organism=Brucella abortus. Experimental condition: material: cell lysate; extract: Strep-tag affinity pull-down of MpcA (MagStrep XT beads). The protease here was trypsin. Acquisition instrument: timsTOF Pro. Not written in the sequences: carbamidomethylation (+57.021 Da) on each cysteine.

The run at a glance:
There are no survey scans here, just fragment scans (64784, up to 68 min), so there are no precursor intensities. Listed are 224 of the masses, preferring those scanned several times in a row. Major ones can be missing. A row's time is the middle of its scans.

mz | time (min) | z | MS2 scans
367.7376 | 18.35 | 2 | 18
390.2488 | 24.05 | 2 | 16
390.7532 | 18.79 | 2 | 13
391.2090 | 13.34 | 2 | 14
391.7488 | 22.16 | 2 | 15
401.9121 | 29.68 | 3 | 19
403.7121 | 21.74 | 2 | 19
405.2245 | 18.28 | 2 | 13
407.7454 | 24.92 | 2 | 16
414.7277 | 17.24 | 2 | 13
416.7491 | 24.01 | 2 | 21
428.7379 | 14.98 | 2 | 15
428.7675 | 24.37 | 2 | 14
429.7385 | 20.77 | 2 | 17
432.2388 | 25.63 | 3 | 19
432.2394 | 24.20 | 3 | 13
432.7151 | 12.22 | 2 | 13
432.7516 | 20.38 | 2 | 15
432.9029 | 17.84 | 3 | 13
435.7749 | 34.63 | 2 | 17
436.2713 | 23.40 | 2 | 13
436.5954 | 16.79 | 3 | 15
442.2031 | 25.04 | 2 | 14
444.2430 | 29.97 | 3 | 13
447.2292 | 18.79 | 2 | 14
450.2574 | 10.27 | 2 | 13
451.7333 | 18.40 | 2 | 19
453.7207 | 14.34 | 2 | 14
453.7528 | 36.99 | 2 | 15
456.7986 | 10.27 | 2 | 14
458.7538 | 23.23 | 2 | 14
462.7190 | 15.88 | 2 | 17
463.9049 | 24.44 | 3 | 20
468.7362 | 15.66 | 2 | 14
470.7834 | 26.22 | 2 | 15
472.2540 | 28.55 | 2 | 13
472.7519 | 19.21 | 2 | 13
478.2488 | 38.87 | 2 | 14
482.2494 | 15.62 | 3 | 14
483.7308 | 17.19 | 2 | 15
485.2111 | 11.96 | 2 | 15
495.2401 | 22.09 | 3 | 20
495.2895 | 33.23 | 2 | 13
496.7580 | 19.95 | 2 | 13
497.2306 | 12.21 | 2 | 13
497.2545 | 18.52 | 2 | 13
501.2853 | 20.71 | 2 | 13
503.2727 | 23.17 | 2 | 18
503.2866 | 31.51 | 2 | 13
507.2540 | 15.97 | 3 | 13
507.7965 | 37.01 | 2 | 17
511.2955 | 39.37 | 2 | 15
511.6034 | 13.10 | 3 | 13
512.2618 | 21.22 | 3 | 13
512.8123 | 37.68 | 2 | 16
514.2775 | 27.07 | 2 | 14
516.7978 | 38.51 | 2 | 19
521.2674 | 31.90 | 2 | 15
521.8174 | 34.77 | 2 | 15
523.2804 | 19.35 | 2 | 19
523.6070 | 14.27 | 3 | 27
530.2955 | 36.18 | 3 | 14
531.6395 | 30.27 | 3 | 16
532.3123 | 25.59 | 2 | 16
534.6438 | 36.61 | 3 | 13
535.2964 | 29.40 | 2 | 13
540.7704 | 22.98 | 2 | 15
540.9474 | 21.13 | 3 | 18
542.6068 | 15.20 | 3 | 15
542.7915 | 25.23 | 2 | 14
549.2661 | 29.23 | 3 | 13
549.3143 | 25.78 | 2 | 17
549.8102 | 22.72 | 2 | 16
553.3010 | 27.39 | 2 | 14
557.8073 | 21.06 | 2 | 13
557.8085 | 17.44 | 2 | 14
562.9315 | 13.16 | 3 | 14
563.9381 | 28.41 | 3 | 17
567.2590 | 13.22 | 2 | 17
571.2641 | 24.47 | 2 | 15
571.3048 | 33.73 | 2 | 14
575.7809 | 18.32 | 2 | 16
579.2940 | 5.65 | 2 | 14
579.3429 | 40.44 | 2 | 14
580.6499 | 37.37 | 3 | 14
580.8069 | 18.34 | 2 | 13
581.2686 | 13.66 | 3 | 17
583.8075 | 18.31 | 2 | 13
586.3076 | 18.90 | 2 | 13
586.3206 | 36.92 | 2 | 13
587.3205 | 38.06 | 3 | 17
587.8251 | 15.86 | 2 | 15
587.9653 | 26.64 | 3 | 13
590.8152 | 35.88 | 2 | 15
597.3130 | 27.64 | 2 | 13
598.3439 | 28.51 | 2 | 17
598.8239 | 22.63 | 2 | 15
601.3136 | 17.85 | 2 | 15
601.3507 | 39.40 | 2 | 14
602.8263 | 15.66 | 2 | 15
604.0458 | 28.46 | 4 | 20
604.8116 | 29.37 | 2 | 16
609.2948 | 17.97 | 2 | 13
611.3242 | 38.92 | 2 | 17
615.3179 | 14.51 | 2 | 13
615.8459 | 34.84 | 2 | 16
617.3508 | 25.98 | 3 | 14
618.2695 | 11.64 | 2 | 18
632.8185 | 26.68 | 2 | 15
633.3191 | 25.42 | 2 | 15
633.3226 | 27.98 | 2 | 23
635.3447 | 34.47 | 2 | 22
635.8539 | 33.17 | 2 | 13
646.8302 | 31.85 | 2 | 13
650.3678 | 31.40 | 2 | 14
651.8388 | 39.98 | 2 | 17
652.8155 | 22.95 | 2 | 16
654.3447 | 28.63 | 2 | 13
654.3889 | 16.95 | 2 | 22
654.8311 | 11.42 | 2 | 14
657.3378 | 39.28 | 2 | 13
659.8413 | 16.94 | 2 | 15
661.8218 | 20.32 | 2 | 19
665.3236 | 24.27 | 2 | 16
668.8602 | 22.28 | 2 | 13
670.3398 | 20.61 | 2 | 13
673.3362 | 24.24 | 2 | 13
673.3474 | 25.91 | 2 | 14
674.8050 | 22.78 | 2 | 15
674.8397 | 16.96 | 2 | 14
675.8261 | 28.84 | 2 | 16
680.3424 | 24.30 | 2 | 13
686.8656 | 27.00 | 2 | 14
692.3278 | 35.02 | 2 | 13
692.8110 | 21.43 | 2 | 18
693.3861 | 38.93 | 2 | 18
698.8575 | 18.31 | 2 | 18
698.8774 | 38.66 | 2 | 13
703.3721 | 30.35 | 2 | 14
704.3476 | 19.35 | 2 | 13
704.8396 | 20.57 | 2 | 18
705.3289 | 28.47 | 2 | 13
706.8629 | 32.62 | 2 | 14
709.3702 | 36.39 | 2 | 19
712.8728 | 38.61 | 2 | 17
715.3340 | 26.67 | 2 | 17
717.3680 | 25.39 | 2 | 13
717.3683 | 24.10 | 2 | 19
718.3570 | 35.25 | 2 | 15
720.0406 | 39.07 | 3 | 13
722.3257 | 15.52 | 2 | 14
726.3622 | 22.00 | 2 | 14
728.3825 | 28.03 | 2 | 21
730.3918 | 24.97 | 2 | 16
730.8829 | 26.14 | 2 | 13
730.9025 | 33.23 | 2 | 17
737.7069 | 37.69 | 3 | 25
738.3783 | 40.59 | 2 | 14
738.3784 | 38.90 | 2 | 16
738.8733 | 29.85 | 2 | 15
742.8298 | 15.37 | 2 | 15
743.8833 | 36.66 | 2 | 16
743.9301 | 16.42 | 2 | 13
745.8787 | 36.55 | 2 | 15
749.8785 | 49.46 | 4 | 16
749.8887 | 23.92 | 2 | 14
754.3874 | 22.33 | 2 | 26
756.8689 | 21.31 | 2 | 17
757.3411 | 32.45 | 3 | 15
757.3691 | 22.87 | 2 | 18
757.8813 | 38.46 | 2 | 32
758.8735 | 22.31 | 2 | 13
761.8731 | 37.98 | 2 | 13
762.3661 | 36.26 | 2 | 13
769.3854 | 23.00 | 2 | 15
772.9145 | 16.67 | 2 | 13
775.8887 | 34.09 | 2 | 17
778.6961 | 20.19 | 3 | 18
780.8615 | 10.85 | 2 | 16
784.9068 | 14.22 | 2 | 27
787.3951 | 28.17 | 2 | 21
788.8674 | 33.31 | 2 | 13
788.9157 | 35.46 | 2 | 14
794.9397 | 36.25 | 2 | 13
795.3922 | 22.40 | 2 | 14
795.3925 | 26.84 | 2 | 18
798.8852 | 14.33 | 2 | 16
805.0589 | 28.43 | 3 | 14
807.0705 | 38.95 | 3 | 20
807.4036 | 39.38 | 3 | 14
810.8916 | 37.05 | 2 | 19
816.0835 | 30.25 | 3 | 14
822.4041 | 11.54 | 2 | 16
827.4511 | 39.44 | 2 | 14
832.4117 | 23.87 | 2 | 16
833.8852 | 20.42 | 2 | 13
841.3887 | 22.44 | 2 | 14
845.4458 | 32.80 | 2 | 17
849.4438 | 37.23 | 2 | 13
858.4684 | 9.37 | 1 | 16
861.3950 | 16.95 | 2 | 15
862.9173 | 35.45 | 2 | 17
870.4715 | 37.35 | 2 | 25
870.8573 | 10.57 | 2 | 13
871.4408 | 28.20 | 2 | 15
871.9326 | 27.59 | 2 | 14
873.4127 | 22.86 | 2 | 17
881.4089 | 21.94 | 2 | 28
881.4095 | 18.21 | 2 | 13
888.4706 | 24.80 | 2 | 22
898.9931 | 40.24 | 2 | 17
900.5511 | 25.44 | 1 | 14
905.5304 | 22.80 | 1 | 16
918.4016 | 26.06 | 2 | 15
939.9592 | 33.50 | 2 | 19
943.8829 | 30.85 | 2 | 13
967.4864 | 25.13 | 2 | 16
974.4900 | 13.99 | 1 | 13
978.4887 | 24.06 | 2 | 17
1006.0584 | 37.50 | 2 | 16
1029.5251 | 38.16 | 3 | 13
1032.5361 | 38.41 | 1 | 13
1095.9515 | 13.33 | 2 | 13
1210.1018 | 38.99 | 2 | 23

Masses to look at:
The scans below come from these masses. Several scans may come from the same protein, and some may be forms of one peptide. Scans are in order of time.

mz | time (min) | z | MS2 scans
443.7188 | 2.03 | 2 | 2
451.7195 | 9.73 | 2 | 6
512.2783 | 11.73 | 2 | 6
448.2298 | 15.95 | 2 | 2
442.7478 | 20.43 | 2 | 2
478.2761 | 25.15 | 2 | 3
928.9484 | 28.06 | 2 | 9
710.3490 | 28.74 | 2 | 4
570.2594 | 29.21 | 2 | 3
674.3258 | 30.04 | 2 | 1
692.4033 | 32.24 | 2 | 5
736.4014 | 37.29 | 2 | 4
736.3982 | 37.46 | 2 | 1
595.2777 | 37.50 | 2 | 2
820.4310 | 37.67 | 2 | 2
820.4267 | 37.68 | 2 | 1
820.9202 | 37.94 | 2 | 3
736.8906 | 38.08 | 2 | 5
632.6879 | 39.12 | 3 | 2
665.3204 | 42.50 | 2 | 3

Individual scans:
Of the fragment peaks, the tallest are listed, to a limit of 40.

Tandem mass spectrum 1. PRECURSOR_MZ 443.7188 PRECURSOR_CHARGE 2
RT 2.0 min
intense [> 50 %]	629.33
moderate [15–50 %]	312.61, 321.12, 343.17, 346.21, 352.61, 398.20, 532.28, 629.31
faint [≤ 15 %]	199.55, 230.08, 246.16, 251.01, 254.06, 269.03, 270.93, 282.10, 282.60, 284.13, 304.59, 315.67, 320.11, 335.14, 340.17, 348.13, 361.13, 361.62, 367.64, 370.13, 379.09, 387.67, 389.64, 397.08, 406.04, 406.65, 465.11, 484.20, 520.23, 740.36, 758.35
Assignments: 629.33 [y7], 532.28 [y6], 346.21 [y4], 740.36 [y8-H2O], 284.13 [internal EPG]
Rank 1: GAEPGEAAGK
Reliability: 90%
Protein: ABC transporter, periplasmic substrate-binding protein (BruAb2_0113, Q579X1)

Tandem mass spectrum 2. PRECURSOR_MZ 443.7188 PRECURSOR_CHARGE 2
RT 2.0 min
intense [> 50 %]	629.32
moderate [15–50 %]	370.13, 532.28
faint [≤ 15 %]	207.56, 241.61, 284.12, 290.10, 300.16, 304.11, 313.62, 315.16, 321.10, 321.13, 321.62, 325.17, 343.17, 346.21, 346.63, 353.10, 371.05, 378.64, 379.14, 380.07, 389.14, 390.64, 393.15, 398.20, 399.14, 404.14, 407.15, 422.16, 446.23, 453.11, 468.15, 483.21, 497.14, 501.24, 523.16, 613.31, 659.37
The same precursor as scan 1 and at about the same time. Recurring here: scan 1's y4, y6 and y7.
Assignments: 629.32 [y7], 532.28 [y6], 315.16 [y7 2+], 346.21 [y4]
Rank 1: GAEPGEAAGK
Reliability: 90%
Protein: ABC transporter, periplasmic substrate-binding protein (BruAb2_0113, Q579X1)

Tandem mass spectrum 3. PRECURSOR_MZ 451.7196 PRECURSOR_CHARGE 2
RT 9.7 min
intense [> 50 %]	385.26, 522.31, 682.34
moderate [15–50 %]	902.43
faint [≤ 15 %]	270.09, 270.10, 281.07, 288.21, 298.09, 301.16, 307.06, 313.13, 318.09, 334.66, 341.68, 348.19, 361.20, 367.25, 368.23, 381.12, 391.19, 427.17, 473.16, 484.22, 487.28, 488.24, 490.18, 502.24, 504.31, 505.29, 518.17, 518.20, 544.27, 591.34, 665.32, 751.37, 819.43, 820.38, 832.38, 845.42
Assignments: 385.26 [y3], 682.34 [y5], 522.31 [y4], 902.43 [precursor], 298.09 [internal CH], 368.23 [y3-NH3], 665.32 [y5-NH3], 505.29 [y4-NH3], 341.68 [y5 2+], 288.21 [y2], 381.12 [b3], 367.25 [y3-H2O], 270.10 [internal CH-CO], 504.31 [y4-H2O]
Rank 1: GYCHPIR
Reliability: 99%
Protein: ABC transporter, periplasmic substrate-binding protein (BruAb2_0113, Q579X1)

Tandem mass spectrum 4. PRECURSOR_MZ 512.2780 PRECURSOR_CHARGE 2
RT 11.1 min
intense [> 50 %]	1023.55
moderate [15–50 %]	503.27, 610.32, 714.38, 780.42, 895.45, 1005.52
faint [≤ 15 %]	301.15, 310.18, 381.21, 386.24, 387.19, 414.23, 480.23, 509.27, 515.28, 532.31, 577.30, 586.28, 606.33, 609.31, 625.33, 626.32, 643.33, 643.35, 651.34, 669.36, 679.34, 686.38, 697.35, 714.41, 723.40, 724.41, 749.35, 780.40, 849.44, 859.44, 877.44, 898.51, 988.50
Assignments: 1023.55 [precursor], 895.45 [y8], 780.42 [y7], 503.27 [precursor-H2O 2+], 714.38 [b7], 610.32 [y5], 310.18 [y2], 877.44 [b8], 381.21 [y3], 643.35 [b6], 859.44 [b8-H2O], 697.35 [b7-NH3], 509.27 [y4], 723.40 [y6], 387.19 [internal DGLT], 386.24 [a4], 626.32 [b6-NH3], 686.38 [a7], 414.23 [b4], 301.15 [b3], 515.28 [b5], 625.33 [b6-H2O]
Rank 1: KDGLTQAYK
Reliability: 99%
Protein: ABC transporter, periplasmic substrate-binding protein (BruAb2_0113, Q579X1)

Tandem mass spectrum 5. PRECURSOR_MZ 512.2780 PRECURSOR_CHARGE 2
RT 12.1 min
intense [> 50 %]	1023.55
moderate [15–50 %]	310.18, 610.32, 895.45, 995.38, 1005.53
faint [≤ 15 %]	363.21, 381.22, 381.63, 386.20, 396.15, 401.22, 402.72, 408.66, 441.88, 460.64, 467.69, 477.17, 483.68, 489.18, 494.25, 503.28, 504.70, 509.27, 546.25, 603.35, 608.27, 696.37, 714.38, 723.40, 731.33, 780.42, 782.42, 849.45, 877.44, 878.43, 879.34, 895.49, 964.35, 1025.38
Same precursor as scan 4. Recurring here: that scan's b7, b8, y2, y4, y5, y6, y7 and y8.
Assignments: 1023.55 [precursor], 895.45 [y8], 610.32 [y5], 310.18 [y2], 503.28 [precursor-H2O 2+], 780.42 [y7], 696.37 [b7-H2O], 714.38 [b7], 509.27 [y4], 877.44 [b8], 723.40 [y6], 878.43 [y8-NH3], 363.21 [y3-H2O]
Rank 1: KDGLTQAYK
Reliability: 99%
Protein: ABC transporter, periplasmic substrate-binding protein (BruAb2_0113, Q579X1)

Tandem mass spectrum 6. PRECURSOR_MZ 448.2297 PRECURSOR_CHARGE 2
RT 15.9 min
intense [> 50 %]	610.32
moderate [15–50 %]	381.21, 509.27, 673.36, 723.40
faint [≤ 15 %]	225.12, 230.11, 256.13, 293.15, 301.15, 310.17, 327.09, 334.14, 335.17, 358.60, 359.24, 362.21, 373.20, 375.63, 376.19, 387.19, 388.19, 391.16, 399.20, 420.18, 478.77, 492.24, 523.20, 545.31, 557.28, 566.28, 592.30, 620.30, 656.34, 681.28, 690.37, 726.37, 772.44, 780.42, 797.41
Against scan 4, this peptide measures about 128.10 Da lighter. Shared peaks include scan 4's y2, y3, y4, y5, y6 and y7. Moved by the same mass: that scan's b5 to 387.19 (b4 here).
Assignments: 610.32 [y5], 723.40 [y6], 381.21 [y3], 509.27 [y4], 310.17 [y2], 492.24 [y4-NH3], 592.30 [y5-H2O], 293.15 [y2-NH3], 780.42 [y7], 230.11 [internal TQ], 387.19 [b4], 362.21 [y6 2+]
Rank 1: DGLTQAYK
Reliability: 99%
Protein: ABC transporter, periplasmic substrate-binding protein (BruAb2_0113, Q579X1)

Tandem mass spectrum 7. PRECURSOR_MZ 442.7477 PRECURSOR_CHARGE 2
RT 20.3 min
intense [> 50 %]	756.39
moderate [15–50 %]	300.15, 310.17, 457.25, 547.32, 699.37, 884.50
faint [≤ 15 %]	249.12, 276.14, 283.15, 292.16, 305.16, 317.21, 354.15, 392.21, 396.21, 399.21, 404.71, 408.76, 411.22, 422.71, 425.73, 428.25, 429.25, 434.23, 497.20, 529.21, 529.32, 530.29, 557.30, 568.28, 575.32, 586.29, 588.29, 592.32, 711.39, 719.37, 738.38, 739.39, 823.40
Assignments: 756.39 [y6], 699.37 [y5], 547.32 [a5], 310.17 [y2], 457.25 [y3], 575.32 [b5], 586.29 [y4], 411.22 [b4-NH3], 557.30 [b5-H2O], 568.28 [y4-H2O], 738.38 [b6], 428.25 [b4], 434.23 [precursor-NH3 2+]
Rank 1: KGLEFYK
Reliability: 99%
Protein: ABC transporter, periplasmic substrate-binding protein (BruAb2_0113, Q579X1)

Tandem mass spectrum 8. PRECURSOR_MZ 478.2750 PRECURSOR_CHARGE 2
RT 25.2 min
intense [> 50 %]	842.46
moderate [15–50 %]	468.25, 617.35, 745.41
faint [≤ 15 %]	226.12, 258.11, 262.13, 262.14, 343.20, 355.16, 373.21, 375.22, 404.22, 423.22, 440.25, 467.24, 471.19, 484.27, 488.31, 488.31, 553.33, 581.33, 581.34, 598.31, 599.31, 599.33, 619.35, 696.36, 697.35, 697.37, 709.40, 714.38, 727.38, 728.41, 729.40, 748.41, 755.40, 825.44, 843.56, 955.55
Assignments: 842.46 [y7], 745.41 [y6], 617.35 [y5], 468.25 [b4], 581.33 [b5], 825.44 [y7-NH3], 955.55 [precursor], 355.16 [internal PQE], 226.12 [internal PQ], 488.31 [y4], 262.14 [y2], 696.36 [internal PQELLD], 553.33 [a5], 375.22 [y3], 599.33 [y5-H2O], 258.11 [internal QE], 440.25 [a4], 373.21 [y6 2+]
Rank 1: IPQELLDK
Reliability: 99%
Protein: ABC transporter, periplasmic substrate-binding protein (BruAb2_0113, Q579X1)

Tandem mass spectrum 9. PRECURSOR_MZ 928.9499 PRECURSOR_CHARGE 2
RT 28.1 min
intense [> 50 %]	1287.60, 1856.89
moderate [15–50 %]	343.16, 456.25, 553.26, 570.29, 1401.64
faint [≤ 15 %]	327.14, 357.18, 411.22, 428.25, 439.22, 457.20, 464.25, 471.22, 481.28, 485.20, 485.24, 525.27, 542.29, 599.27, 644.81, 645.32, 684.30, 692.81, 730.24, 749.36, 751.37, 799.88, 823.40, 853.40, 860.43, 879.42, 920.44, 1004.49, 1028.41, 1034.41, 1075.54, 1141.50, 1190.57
Assignments: 1856.89 [precursor], 1287.60 [y13], 570.29 [b5], 343.16 [b3], 553.26 [b5-NH3], 456.25 [b4], 1401.64 [y14], 853.40 [b8], 439.22 [b4-NH3], 542.29 [a5], 920.44 [precursor-NH3 2+], 428.25 [a4], 471.22 [internal NELN], 1004.49 [y10], 357.18 [internal NEL], 1075.54 [y11], 1190.57 [y12], 860.43 [y8], 749.36 [y15-NH3 2+], 879.42 [y17 2+], 692.81 [y14-NH3 2+], 485.20 [internal PDAGSG]
Rank 1: VNELNPDAGSGDEVEAIK
Reliability: 90%
Protein: ABC transporter, periplasmic substrate-binding protein (BruAb2_0113, Q579X1)

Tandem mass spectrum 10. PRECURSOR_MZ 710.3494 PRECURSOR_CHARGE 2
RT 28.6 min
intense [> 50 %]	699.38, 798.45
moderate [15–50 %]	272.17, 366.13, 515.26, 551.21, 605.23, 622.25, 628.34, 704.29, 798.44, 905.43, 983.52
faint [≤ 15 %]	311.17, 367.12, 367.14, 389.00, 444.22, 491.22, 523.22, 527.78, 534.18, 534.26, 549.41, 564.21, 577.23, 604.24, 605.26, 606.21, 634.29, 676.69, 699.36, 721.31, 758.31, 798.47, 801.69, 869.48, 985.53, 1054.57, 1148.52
Assignments: 699.38 [y7], 798.45 [y8], 515.26 [y5], 272.17 [y2], 622.25 [b6], 704.29 [b7-NH3], 983.52 [y10], 551.21 [b5], 628.34 [y6], 605.23 [b6-NH3], 366.13 [b3], 905.43 [b9], 1054.57 [y11], 869.48 [y9], 444.22 [y4], 534.18 [b5-NH3], 721.31 [b7], 604.24 [b6-H2O], 523.22 [a5], 1148.52 [b12], 527.78 [y11 2+]
Rank 1: SDYANAVALAGDPR
Reliability: 99%
Protein: ABC transporter, periplasmic substrate-binding protein (BruAb2_0113, Q579X1)

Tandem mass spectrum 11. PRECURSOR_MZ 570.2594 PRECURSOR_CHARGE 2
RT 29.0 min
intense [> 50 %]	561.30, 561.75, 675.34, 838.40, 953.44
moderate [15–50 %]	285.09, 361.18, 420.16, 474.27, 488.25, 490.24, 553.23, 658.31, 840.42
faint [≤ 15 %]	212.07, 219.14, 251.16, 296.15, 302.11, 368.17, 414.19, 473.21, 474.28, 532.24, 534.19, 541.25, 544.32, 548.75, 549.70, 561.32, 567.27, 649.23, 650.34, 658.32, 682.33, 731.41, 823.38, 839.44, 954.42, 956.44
Assignments: 838.40 [y7], 675.34 [y6], 953.44 [y8], 561.30 [y5], 561.75 [precursor-NH3 2+], 361.18 [y3], 474.27 [y4], 658.32 [y6-NH3], 649.23 [b5-NH3], 302.11 [b2]
Rank 1: WDYNSLADR
Reliability: 99%
Protein: ABC transporter, periplasmic substrate-binding protein (BruAb2_0113, Q579X1)

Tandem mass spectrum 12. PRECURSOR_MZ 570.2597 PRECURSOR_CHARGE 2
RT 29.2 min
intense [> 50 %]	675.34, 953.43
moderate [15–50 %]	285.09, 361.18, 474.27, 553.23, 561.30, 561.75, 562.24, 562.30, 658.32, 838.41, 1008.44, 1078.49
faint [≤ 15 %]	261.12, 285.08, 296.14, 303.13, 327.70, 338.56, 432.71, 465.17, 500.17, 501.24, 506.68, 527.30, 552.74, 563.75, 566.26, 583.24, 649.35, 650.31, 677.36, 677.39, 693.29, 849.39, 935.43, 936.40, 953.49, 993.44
Same precursor as scan 11 and at about the same time. Shared peaks include that scan's y3, y4, y5, y6, y7 and y8.
Assignments: 953.43 [y8], 675.34 [y6], 838.41 [y7], 474.27 [y4], 561.75 [precursor-NH3 2+], 361.18 [y3], 658.32 [y6-NH3], 561.30 [y5], 936.40 [y8-NH3], 465.17 [b3], 935.43 [y8-H2O]
Rank 1: WDYNSLADR
Reliability: 99%
Protein: ABC transporter, periplasmic substrate-binding protein (BruAb2_0113, Q579X1)

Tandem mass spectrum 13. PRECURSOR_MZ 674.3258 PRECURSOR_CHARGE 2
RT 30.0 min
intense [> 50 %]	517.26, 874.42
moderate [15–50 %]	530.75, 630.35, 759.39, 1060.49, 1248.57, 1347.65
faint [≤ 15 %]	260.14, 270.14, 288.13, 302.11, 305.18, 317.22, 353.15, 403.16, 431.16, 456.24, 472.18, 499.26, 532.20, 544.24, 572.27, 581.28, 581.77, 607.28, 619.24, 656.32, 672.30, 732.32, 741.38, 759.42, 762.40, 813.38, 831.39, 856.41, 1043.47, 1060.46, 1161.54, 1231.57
Assignments: 517.26 [y5], 874.42 [y8], 630.35 [y6], 1060.49 [y9], 759.39 [y7], 1248.57 [y11], 530.75 [y9 2+], 1347.65 [precursor], 572.27 [y10-H2O 2+], 260.14 [internal TW-CO], 1161.54 [y10], 270.14 [b3-H2O], 1043.47 [b9], 288.13 [internal TW], 403.16 [internal TWD], 544.24 [internal WDEI], 431.16 [internal WDE], 305.18 [y3], 741.38 [y7-H2O], 831.39 [b7], 813.38 [b7-H2O], 856.41 [y8-H2O], 581.28 [y10 2+], 532.20 [internal TWDE], 302.11 [internal WD], 499.26 [y5-H2O]
Rank 1: VSTWDEIPDSAK
Reliability: 99%
Protein: ABC transporter, periplasmic substrate-binding protein (BruAb2_0113, Q579X1)

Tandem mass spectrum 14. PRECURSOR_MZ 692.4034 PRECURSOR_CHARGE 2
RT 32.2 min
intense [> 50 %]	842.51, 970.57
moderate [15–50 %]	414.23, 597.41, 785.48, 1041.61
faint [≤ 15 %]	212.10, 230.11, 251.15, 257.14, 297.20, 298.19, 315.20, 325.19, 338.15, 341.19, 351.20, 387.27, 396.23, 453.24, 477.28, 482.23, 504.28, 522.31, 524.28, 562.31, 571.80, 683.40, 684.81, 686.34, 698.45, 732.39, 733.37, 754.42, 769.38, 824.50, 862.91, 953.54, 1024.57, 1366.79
Assignments: 842.51 [y8], 970.57 [y9], 1041.61 [y10], 785.48 [y7], 597.41 [y5], 414.23 [b5], 325.19 [b4-H2O], 1024.57 [y10-NH3], 230.11 [b3], 769.38 [b9-H2O], 396.23 [b5-H2O], 824.50 [y8-H2O], 698.45 [y6], 953.54 [y9-NH3], 387.27 [y3], 686.34 [b8], 683.40 [precursor-H2O 2+], 477.28 [y9-NH3 2+], 524.28 [b6-H2O]
Rank 1: AASLAQGSTPIVIR
Reliability: 99%
Protein: ABC transporter, periplasmic substrate-binding protein (BruAb2_0113, Q579X1)

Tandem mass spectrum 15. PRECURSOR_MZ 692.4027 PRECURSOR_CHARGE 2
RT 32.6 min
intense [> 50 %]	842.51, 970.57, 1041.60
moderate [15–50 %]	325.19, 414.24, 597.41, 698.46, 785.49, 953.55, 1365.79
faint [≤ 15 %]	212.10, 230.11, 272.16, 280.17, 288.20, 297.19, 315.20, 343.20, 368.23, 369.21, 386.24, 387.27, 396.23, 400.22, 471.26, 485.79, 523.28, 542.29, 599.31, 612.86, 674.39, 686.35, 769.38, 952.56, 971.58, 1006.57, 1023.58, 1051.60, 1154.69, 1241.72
The same precursor as scan 14 and at about the same time. The peaks in common include that scan's b8, y3, y5, y6, y7, y8, y9 and y10.
Assignments: 842.51 [y8], 970.57 [y9], 1041.60 [y10], 597.41 [y5], 325.19 [b4-H2O], 785.49 [y7], 414.24 [b5], 698.46 [y6], 953.55 [y9-NH3], 343.20 [b4], 396.23 [b5-H2O], 542.29 [b6], 315.20 [a4], 1241.72 [y12], 288.20 [y2], 387.27 [y3], 230.11 [b3], 272.16 [internal ASL], 952.56 [y9-H2O], 599.31 [b7], 769.38 [b9-H2O], 1154.69 [y11], 400.22 [internal SLAQ], 212.10 [b3-H2O], 386.24 [a5], 485.79 [y9 2+], 686.35 [b8], 612.86 [y12-NH3 2+]
Rank 1: AASLAQGSTPIVIR
Reliability: 99%
Protein: ABC transporter, periplasmic substrate-binding protein (BruAb2_0113, Q579X1)

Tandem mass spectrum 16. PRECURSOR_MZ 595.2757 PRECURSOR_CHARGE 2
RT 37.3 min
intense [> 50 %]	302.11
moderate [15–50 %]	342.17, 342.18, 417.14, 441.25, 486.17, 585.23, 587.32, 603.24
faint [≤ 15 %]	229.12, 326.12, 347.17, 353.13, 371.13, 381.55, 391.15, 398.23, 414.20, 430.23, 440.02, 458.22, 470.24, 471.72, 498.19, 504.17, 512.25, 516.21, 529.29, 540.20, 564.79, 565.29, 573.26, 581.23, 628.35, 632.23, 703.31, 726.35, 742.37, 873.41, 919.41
Assignments: 585.23 [b5-H2O], 486.17 [b4-H2O], 603.24 [b5], 342.18 [y3-H2O], 417.14 [b3], 587.32 [y6], 414.20 [y4-NH3], 504.17 [b4], 229.12 [y2-NH3]
Rank 1: DWDSVVGANVQ
Reliability: 90%
Protein: ABC transporter, periplasmic substrate-binding protein (BruAb2_0113, Q579X1)

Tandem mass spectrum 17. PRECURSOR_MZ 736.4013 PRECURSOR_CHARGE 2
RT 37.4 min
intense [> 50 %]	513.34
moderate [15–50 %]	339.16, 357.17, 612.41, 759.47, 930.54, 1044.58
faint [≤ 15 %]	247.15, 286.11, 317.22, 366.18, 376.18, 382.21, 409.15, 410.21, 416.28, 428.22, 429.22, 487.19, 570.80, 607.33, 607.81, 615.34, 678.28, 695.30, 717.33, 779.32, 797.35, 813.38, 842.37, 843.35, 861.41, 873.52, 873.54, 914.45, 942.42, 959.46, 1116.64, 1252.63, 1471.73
Assignments: 513.34 [y5], 357.17 [b3], 930.54 [y9], 1044.58 [y10], 339.16 [b3-H2O], 612.41 [y6], 759.47 [y7], 842.37 [b8-H2O], 317.22 [y3], 959.46 [b9], 942.42 [b9-NH3], 873.52 [y8], 843.35 [b8-NH3], 695.30 [b7-H2O], 410.21 [b4-H2O], 428.22 [b4], 286.11 [internal NGN], 247.15 [internal FV], 615.34 [y12 2+]
Rank 1: ELNANGNFVPVIGK
Reliability: 99%
Protein: ABC transporter, periplasmic substrate-binding protein (BruAb2_0113, Q579X1)

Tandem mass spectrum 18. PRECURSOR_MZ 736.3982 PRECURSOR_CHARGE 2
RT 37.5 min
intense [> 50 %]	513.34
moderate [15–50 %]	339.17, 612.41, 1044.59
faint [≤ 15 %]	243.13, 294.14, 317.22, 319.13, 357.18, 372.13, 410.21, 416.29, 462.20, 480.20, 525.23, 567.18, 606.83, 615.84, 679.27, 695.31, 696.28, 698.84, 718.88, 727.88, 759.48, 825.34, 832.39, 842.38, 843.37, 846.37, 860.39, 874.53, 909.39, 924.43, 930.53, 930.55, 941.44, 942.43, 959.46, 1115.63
The same precursor as scan 17 and at about the same time. Recurring here: that scan's b3, b9, y3, y5, y6, y7, y9 and y10.
Assignments: 513.34 [y5], 1044.59 [y10], 339.17 [b3-H2O], 612.41 [y6], 759.48 [y7], 357.18 [b3], 860.39 [b8], 606.83 [y12-NH3 2+], 727.88 [precursor-NH3 2+], 843.37 [b8-NH3], 942.43 [b9-NH3], 317.22 [y3], 695.31 [b7-H2O], 1115.63 [y11], 696.28 [b7-NH3], 416.29 [y4], 959.46 [b9], 842.38 [b8-H2O], 410.21 [b4-H2O], 930.55 [y9], 941.44 [b9-H2O], 525.23 [b5-NH3], 243.13 [b2]
Rank 1: ELNANGNFVPVIGK
Reliability: 99%
Protein: ABC transporter, periplasmic substrate-binding protein (BruAb2_0113, Q579X1)

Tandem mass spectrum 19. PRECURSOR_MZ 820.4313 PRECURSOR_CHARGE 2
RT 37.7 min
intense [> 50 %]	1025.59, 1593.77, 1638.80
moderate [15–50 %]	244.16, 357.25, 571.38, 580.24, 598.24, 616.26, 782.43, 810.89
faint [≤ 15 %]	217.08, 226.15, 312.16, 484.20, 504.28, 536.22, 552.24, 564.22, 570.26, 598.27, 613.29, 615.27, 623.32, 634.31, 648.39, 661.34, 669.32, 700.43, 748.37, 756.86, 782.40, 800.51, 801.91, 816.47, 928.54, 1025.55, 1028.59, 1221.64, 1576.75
Assignments: 1025.59 [y9], 357.25 [y3], 571.38 [y5], 598.24 [b6-NH3], 244.16 [y2], 928.54 [y8], 217.08 [b2], 615.27 [b6], 484.20 [b5-NH3], 700.43 [y6], 312.16 [b3-H2O]
Rank 1: DTLNGNPEVETIIPK
Reliability: 99%
Protein: ABC transporter, periplasmic substrate-binding protein (BruAb2_0113, Q579X1)

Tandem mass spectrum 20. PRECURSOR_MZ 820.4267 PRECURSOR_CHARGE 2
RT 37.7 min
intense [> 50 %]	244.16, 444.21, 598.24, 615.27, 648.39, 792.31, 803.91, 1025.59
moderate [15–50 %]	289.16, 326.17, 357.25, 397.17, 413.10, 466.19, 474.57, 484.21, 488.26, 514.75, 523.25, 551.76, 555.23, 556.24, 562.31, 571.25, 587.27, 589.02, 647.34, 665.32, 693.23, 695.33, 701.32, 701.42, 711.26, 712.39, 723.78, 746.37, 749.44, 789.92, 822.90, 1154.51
Same precursor as scan 19 and at about the same time. The peaks in common include scan 19's b6, y2, y3 and y9.
Assignments: 1025.59 [y9], 598.24 [b6-NH3], 244.16 [y2], 615.27 [b6], 444.21 [b4], 712.39 [y13 2+], 357.25 [y3], 647.34 [y12-NH3 2+], 484.21 [b5-NH3], 326.17 [internal PEV], 587.27 [a6]
Rank 1: DTLNGNPEVETIIPK
Reliability: 90%
Protein: ABC transporter, periplasmic substrate-binding protein (BruAb2_0113, Q579X1)

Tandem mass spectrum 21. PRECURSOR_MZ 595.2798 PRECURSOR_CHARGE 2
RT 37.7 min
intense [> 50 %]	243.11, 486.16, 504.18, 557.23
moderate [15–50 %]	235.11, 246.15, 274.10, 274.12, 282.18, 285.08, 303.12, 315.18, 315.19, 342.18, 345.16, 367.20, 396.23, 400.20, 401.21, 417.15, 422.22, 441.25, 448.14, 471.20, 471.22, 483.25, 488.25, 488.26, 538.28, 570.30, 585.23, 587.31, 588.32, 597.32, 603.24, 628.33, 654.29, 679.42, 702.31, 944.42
Same precursor as scan 16 and at about the same time. Shared peaks include that scan's b3, b4, b5 and y6.
Assignments: 486.16 [b4-H2O], 243.11 [internal GAN], 504.18 [b4], 342.18 [y3-H2O], 417.15 [b3], 585.23 [b5-H2O], 401.21 [internal DSVV], 570.30 [y6-NH3], 488.25 [y5], 702.31 [b6], 471.22 [y5-NH3], 274.12 [a2], 603.24 [b5], 944.42 [b9], 587.31 [y6]
Rank 1: DWDSVVGANVQ
Reliability: 99%
Protein: ABC transporter, periplasmic substrate-binding protein (BruAb2_0113, Q579X1)

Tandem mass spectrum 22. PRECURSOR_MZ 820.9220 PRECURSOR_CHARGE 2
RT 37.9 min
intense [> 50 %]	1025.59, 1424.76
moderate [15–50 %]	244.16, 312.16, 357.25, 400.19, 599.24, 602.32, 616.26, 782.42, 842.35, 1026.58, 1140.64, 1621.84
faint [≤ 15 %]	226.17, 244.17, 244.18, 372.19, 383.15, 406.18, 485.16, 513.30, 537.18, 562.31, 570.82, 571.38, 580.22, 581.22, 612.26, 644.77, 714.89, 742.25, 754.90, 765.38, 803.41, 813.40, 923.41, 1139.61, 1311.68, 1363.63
Compared with scan 19, this peptide measures about 0.98 Da heavier. Recurring here: scan 19's y2, y3, y5 and y9. Moved by the same mass: that scan's b6 to 616.26.
Assignments: 1025.59 [y9], 1424.76 [y13], 599.24 [b6-NH3], 616.26 [b6], 357.25 [y3], 312.16 [b3-H2O], 842.35 [b8], 400.19 [internal LN[Deamidated]GN], 244.17 [y2], 754.90 [y14-NH3 2+], 571.38 [y5], 1311.68 [y12], 923.41 [b9-H2O], 513.30 [y9 2+]
Rank 1: DTLN[Deamidated]GNPEVETIIPK
Reliability: 85%
Close rivals: DTLNGN[Deamidated]PEVETIIPK 10%
The site of the modification is ambiguous.
Protein: ABC transporter, periplasmic substrate-binding protein (BruAb2_0113, Q579X1)

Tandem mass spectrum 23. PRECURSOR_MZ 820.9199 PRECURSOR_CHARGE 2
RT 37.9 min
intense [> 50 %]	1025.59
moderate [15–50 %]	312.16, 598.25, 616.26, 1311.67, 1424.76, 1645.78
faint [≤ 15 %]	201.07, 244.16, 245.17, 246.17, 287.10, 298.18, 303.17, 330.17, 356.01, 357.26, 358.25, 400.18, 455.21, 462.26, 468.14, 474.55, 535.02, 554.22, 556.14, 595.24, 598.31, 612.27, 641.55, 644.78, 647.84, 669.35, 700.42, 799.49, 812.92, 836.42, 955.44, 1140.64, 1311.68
The same precursor as scan 22 and at about the same time. The peaks in common include that scan's b6, y2, y9, y12 and y13.
Assignments: 1025.59 [y9], 1424.76 [y13], 616.26 [b6], 312.16 [b3-H2O], 598.25 [b6-H2O], 700.42 [y6], 1311.68 [y12], 400.18 [internal LN[Deamidated]GN], 799.49 [y7], 287.10 [internal N[Deamidated]GN], 669.35 [internal PEVETI], 244.16 [y2], 647.84 [y12-NH3 2+]
Rank 1: DTLN[Deamidated]GNPEVETIIPK
Reliability: 70%
Close rivals: DTLNGN[Deamidated]PEVETIIPK 20%
The site of the modification is ambiguous.
Protein: ABC transporter, periplasmic substrate-binding protein (BruAb2_0113, Q579X1)

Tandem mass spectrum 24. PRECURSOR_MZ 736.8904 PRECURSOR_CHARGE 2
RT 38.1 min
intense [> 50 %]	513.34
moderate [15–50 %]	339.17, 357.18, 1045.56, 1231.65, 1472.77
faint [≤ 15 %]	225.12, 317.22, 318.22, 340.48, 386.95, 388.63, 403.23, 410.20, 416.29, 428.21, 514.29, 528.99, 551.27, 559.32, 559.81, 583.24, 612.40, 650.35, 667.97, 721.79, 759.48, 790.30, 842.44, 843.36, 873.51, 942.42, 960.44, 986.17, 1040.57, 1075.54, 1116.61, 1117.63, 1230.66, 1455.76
Compared with scan 17, this peptide measures about 0.98 Da heavier. The peaks in common include that scan's b3, b4, y3, y5, y6, y7 and y8. Moved by the same mass: that scan's b9 to 960.44, y10 to 1045.56.
Assignments: 513.34 [y5], 1472.77 [precursor], 1045.56 [y10], 357.18 [b3], 339.17 [b3-H2O], 942.42 [b9-H2O], 873.51 [y8], 612.40 [y6], 843.36 [b8-H2O], 960.44 [b9], 1116.61 [y11], 317.22 [y3], 428.21 [b4], 759.48 [y7], 225.12 [b2-H2O], 1230.66 [y12], 410.20 [b4-H2O], 583.24 [b6-NH3], 416.29 [y4]
Rank 1: ELNAN[Deamidated]GNFVPVIGK
Reliability: 90%
Protein: ABC transporter, periplasmic substrate-binding protein (BruAb2_0113, Q579X1)

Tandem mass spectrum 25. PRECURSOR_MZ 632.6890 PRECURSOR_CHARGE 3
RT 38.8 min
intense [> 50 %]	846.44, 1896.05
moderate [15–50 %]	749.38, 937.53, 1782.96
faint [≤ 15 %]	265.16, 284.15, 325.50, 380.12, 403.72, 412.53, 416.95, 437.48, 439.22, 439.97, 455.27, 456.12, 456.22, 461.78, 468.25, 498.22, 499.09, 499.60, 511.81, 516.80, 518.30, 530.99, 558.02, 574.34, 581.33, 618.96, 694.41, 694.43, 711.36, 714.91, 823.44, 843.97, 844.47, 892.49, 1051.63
Against scan 8, the neutral mass is about 940.51 Da heavier. Recurring here: that scan's b4 and b5. Shifted by that mass: that scan's y7 to 1782.96 (y16 here).
Assignments: 846.44 [y8], 1896.05 [precursor], 1782.96 [y16], 749.38 [y7], 937.53 [b8], 694.41 [b6], 714.91 [y13 2+], 468.25 [b4], 574.34 [b10 2+], 516.80 [b9-H2O 2+], 581.33 [b5], 439.22 [y3]
Rank 1: IPQELLDKLPPAAAYEK
Reliability: 99%
Protein: ABC transporter, periplasmic substrate-binding protein (BruAb2_0113, Q579X1)

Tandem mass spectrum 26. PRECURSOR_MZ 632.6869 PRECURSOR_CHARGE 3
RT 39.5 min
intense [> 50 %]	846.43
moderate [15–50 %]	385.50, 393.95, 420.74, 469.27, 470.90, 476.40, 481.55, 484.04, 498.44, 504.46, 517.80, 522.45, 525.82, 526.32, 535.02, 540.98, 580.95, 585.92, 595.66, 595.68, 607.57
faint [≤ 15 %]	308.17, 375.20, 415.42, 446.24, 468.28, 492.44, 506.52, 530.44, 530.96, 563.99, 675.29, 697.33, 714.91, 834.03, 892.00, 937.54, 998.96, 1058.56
Same precursor as scan 25. Recurring here: scan 25's b8, y8 and y13 2+.
Assignments: 846.43 [y8], 526.32 [b9 2+ iso1], 525.82 [b9 2+], 469.27 [b8 2+], 892.00 [y16 2+], 937.54 [b8], 375.20 [y7 2+], 714.91 [y13 2+]
Rank 1: IPQELLDKLPPAAAYEK
Reliability: 90%
Protein: ABC transporter, periplasmic substrate-binding protein (BruAb2_0113, Q579X1)

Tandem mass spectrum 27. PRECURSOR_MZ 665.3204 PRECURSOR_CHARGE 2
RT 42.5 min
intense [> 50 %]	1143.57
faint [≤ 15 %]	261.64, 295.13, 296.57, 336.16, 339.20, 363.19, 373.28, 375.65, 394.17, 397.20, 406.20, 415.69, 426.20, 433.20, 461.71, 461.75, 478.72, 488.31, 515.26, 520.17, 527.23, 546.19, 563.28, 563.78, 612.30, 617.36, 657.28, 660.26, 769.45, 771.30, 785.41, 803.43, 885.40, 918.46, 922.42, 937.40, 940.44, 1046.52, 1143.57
Assignments: 1143.57 [y9], 918.46 [y7], 563.78 [y9-NH3 2+], 803.43 [y6], 1046.52 [y8], 373.28 [y3], 394.17 [b4-H2O], 563.28 [y9-H2O 2+], 488.31 [y4], 617.36 [y5], 515.26 [y8-NH3 2+], 785.41 [y6-H2O]
Rank 1: DAPQDWEDLLK
Reliability: 99%
Protein: ABC transporter, periplasmic substrate-binding protein (BruAb2_0113, Q579X1)

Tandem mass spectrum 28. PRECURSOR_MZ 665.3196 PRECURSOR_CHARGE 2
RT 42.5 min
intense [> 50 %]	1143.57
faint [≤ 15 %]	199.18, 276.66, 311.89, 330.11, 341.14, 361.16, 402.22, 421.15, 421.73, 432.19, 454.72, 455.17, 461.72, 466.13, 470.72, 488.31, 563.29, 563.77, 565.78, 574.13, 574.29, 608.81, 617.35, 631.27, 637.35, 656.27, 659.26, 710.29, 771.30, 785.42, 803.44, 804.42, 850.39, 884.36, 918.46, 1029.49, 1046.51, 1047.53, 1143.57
The same precursor as scan 27 and at about the same time. Recurring here: scan 27's y4, y5, y6, y7, y8 and y9.
Assignments: 918.46 [y7], 617.35 [y5], 803.44 [y6], 1029.49 [y8-NH3], 488.31 [y4], 563.77 [y9-NH3 2+], 1143.57 [y9], 1046.51 [y8], 402.22 [y6 2+], 563.29 [y9-H2O 2+], 785.42 [y6-H2O]
Rank 1: DAPQDWEDLLK
Reliability: 99%
Protein: ABC transporter, periplasmic substrate-binding protein (BruAb2_0113, Q579X1)

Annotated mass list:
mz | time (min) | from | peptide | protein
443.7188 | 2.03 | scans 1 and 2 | GAEPGEAAGK | ABC transporter, periplasmic substrate-binding protein (Q579X1)
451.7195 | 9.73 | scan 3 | GYCHPIR | ABC transporter, periplasmic substrate-binding protein (Q579X1)
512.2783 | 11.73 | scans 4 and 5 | KDGLTQAYK | ABC transporter, periplasmic substrate-binding protein (Q579X1)
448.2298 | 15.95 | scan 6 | DGLTQAYK | ABC transporter, periplasmic substrate-binding protein (Q579X1)
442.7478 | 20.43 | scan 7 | KGLEFYK | ABC transporter, periplasmic substrate-binding protein (Q579X1)
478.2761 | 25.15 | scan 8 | IPQELLDK | ABC transporter, periplasmic substrate-binding protein (Q579X1)
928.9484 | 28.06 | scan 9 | VNELNPDAGSGDEVEAIK | ABC transporter, periplasmic substrate-binding protein (Q579X1)
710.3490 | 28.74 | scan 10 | SDYANAVALAGDPR | ABC transporter, periplasmic substrate-binding protein (Q579X1)
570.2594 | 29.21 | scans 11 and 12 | WDYNSLADR | ABC transporter, periplasmic substrate-binding protein (Q579X1)
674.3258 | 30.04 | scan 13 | VSTWDEIPDSAK | ABC transporter, periplasmic substrate-binding protein (Q579X1)
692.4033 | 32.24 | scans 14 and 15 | AASLAQGSTPIVIR | ABC transporter, periplasmic substrate-binding protein (Q579X1)
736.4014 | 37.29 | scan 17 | ELNANGNFVPVIGK | ABC transporter, periplasmic substrate-binding protein (Q579X1)
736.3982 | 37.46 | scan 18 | ELNANGNFVPVIGK | ABC transporter, periplasmic substrate-binding protein (Q579X1)
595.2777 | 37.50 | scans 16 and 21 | DWDSVVGANVQ | ABC transporter, periplasmic substrate-binding protein (Q579X1)
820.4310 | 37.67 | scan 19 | DTLNGNPEVETIIPK | ABC transporter, periplasmic substrate-binding protein (Q579X1)
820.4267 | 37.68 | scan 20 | DTLNGNPEVETIIPK | ABC transporter, periplasmic substrate-binding protein (Q579X1)
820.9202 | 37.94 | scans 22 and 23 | DTLN[Deamidated]GNPEVETIIPK (site uncertain) | ABC transporter, periplasmic substrate-binding protein (Q579X1)
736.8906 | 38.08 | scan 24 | ELNAN[Deamidated]GNFVPVIGK | ABC transporter, periplasmic substrate-binding protein (Q579X1)
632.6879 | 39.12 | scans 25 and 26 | IPQELLDKLPPAAAYEK | ABC transporter, periplasmic substrate-binding protein (Q579X1)
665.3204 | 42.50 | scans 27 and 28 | DAPQDWEDLLK | ABC transporter, periplasmic substrate-binding protein (Q579X1)

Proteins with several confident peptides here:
- Scans 1, 2, 3, 4, 5, 6, 7, 8, 9, 10, 11, 12, 13, 14, 15, 16, 17, 18, 19, 20, 21, 22, 23, 24, 25, 26, 27 and 28: 16 peptides of ABC transporter, periplasmic substrate-binding protein (BruAb2_0113, Q579X1). These scans cover residues 68-85, 111-131, 156-180, 197-265, 306-312, 322-338 and 357-367 of its 367 residues.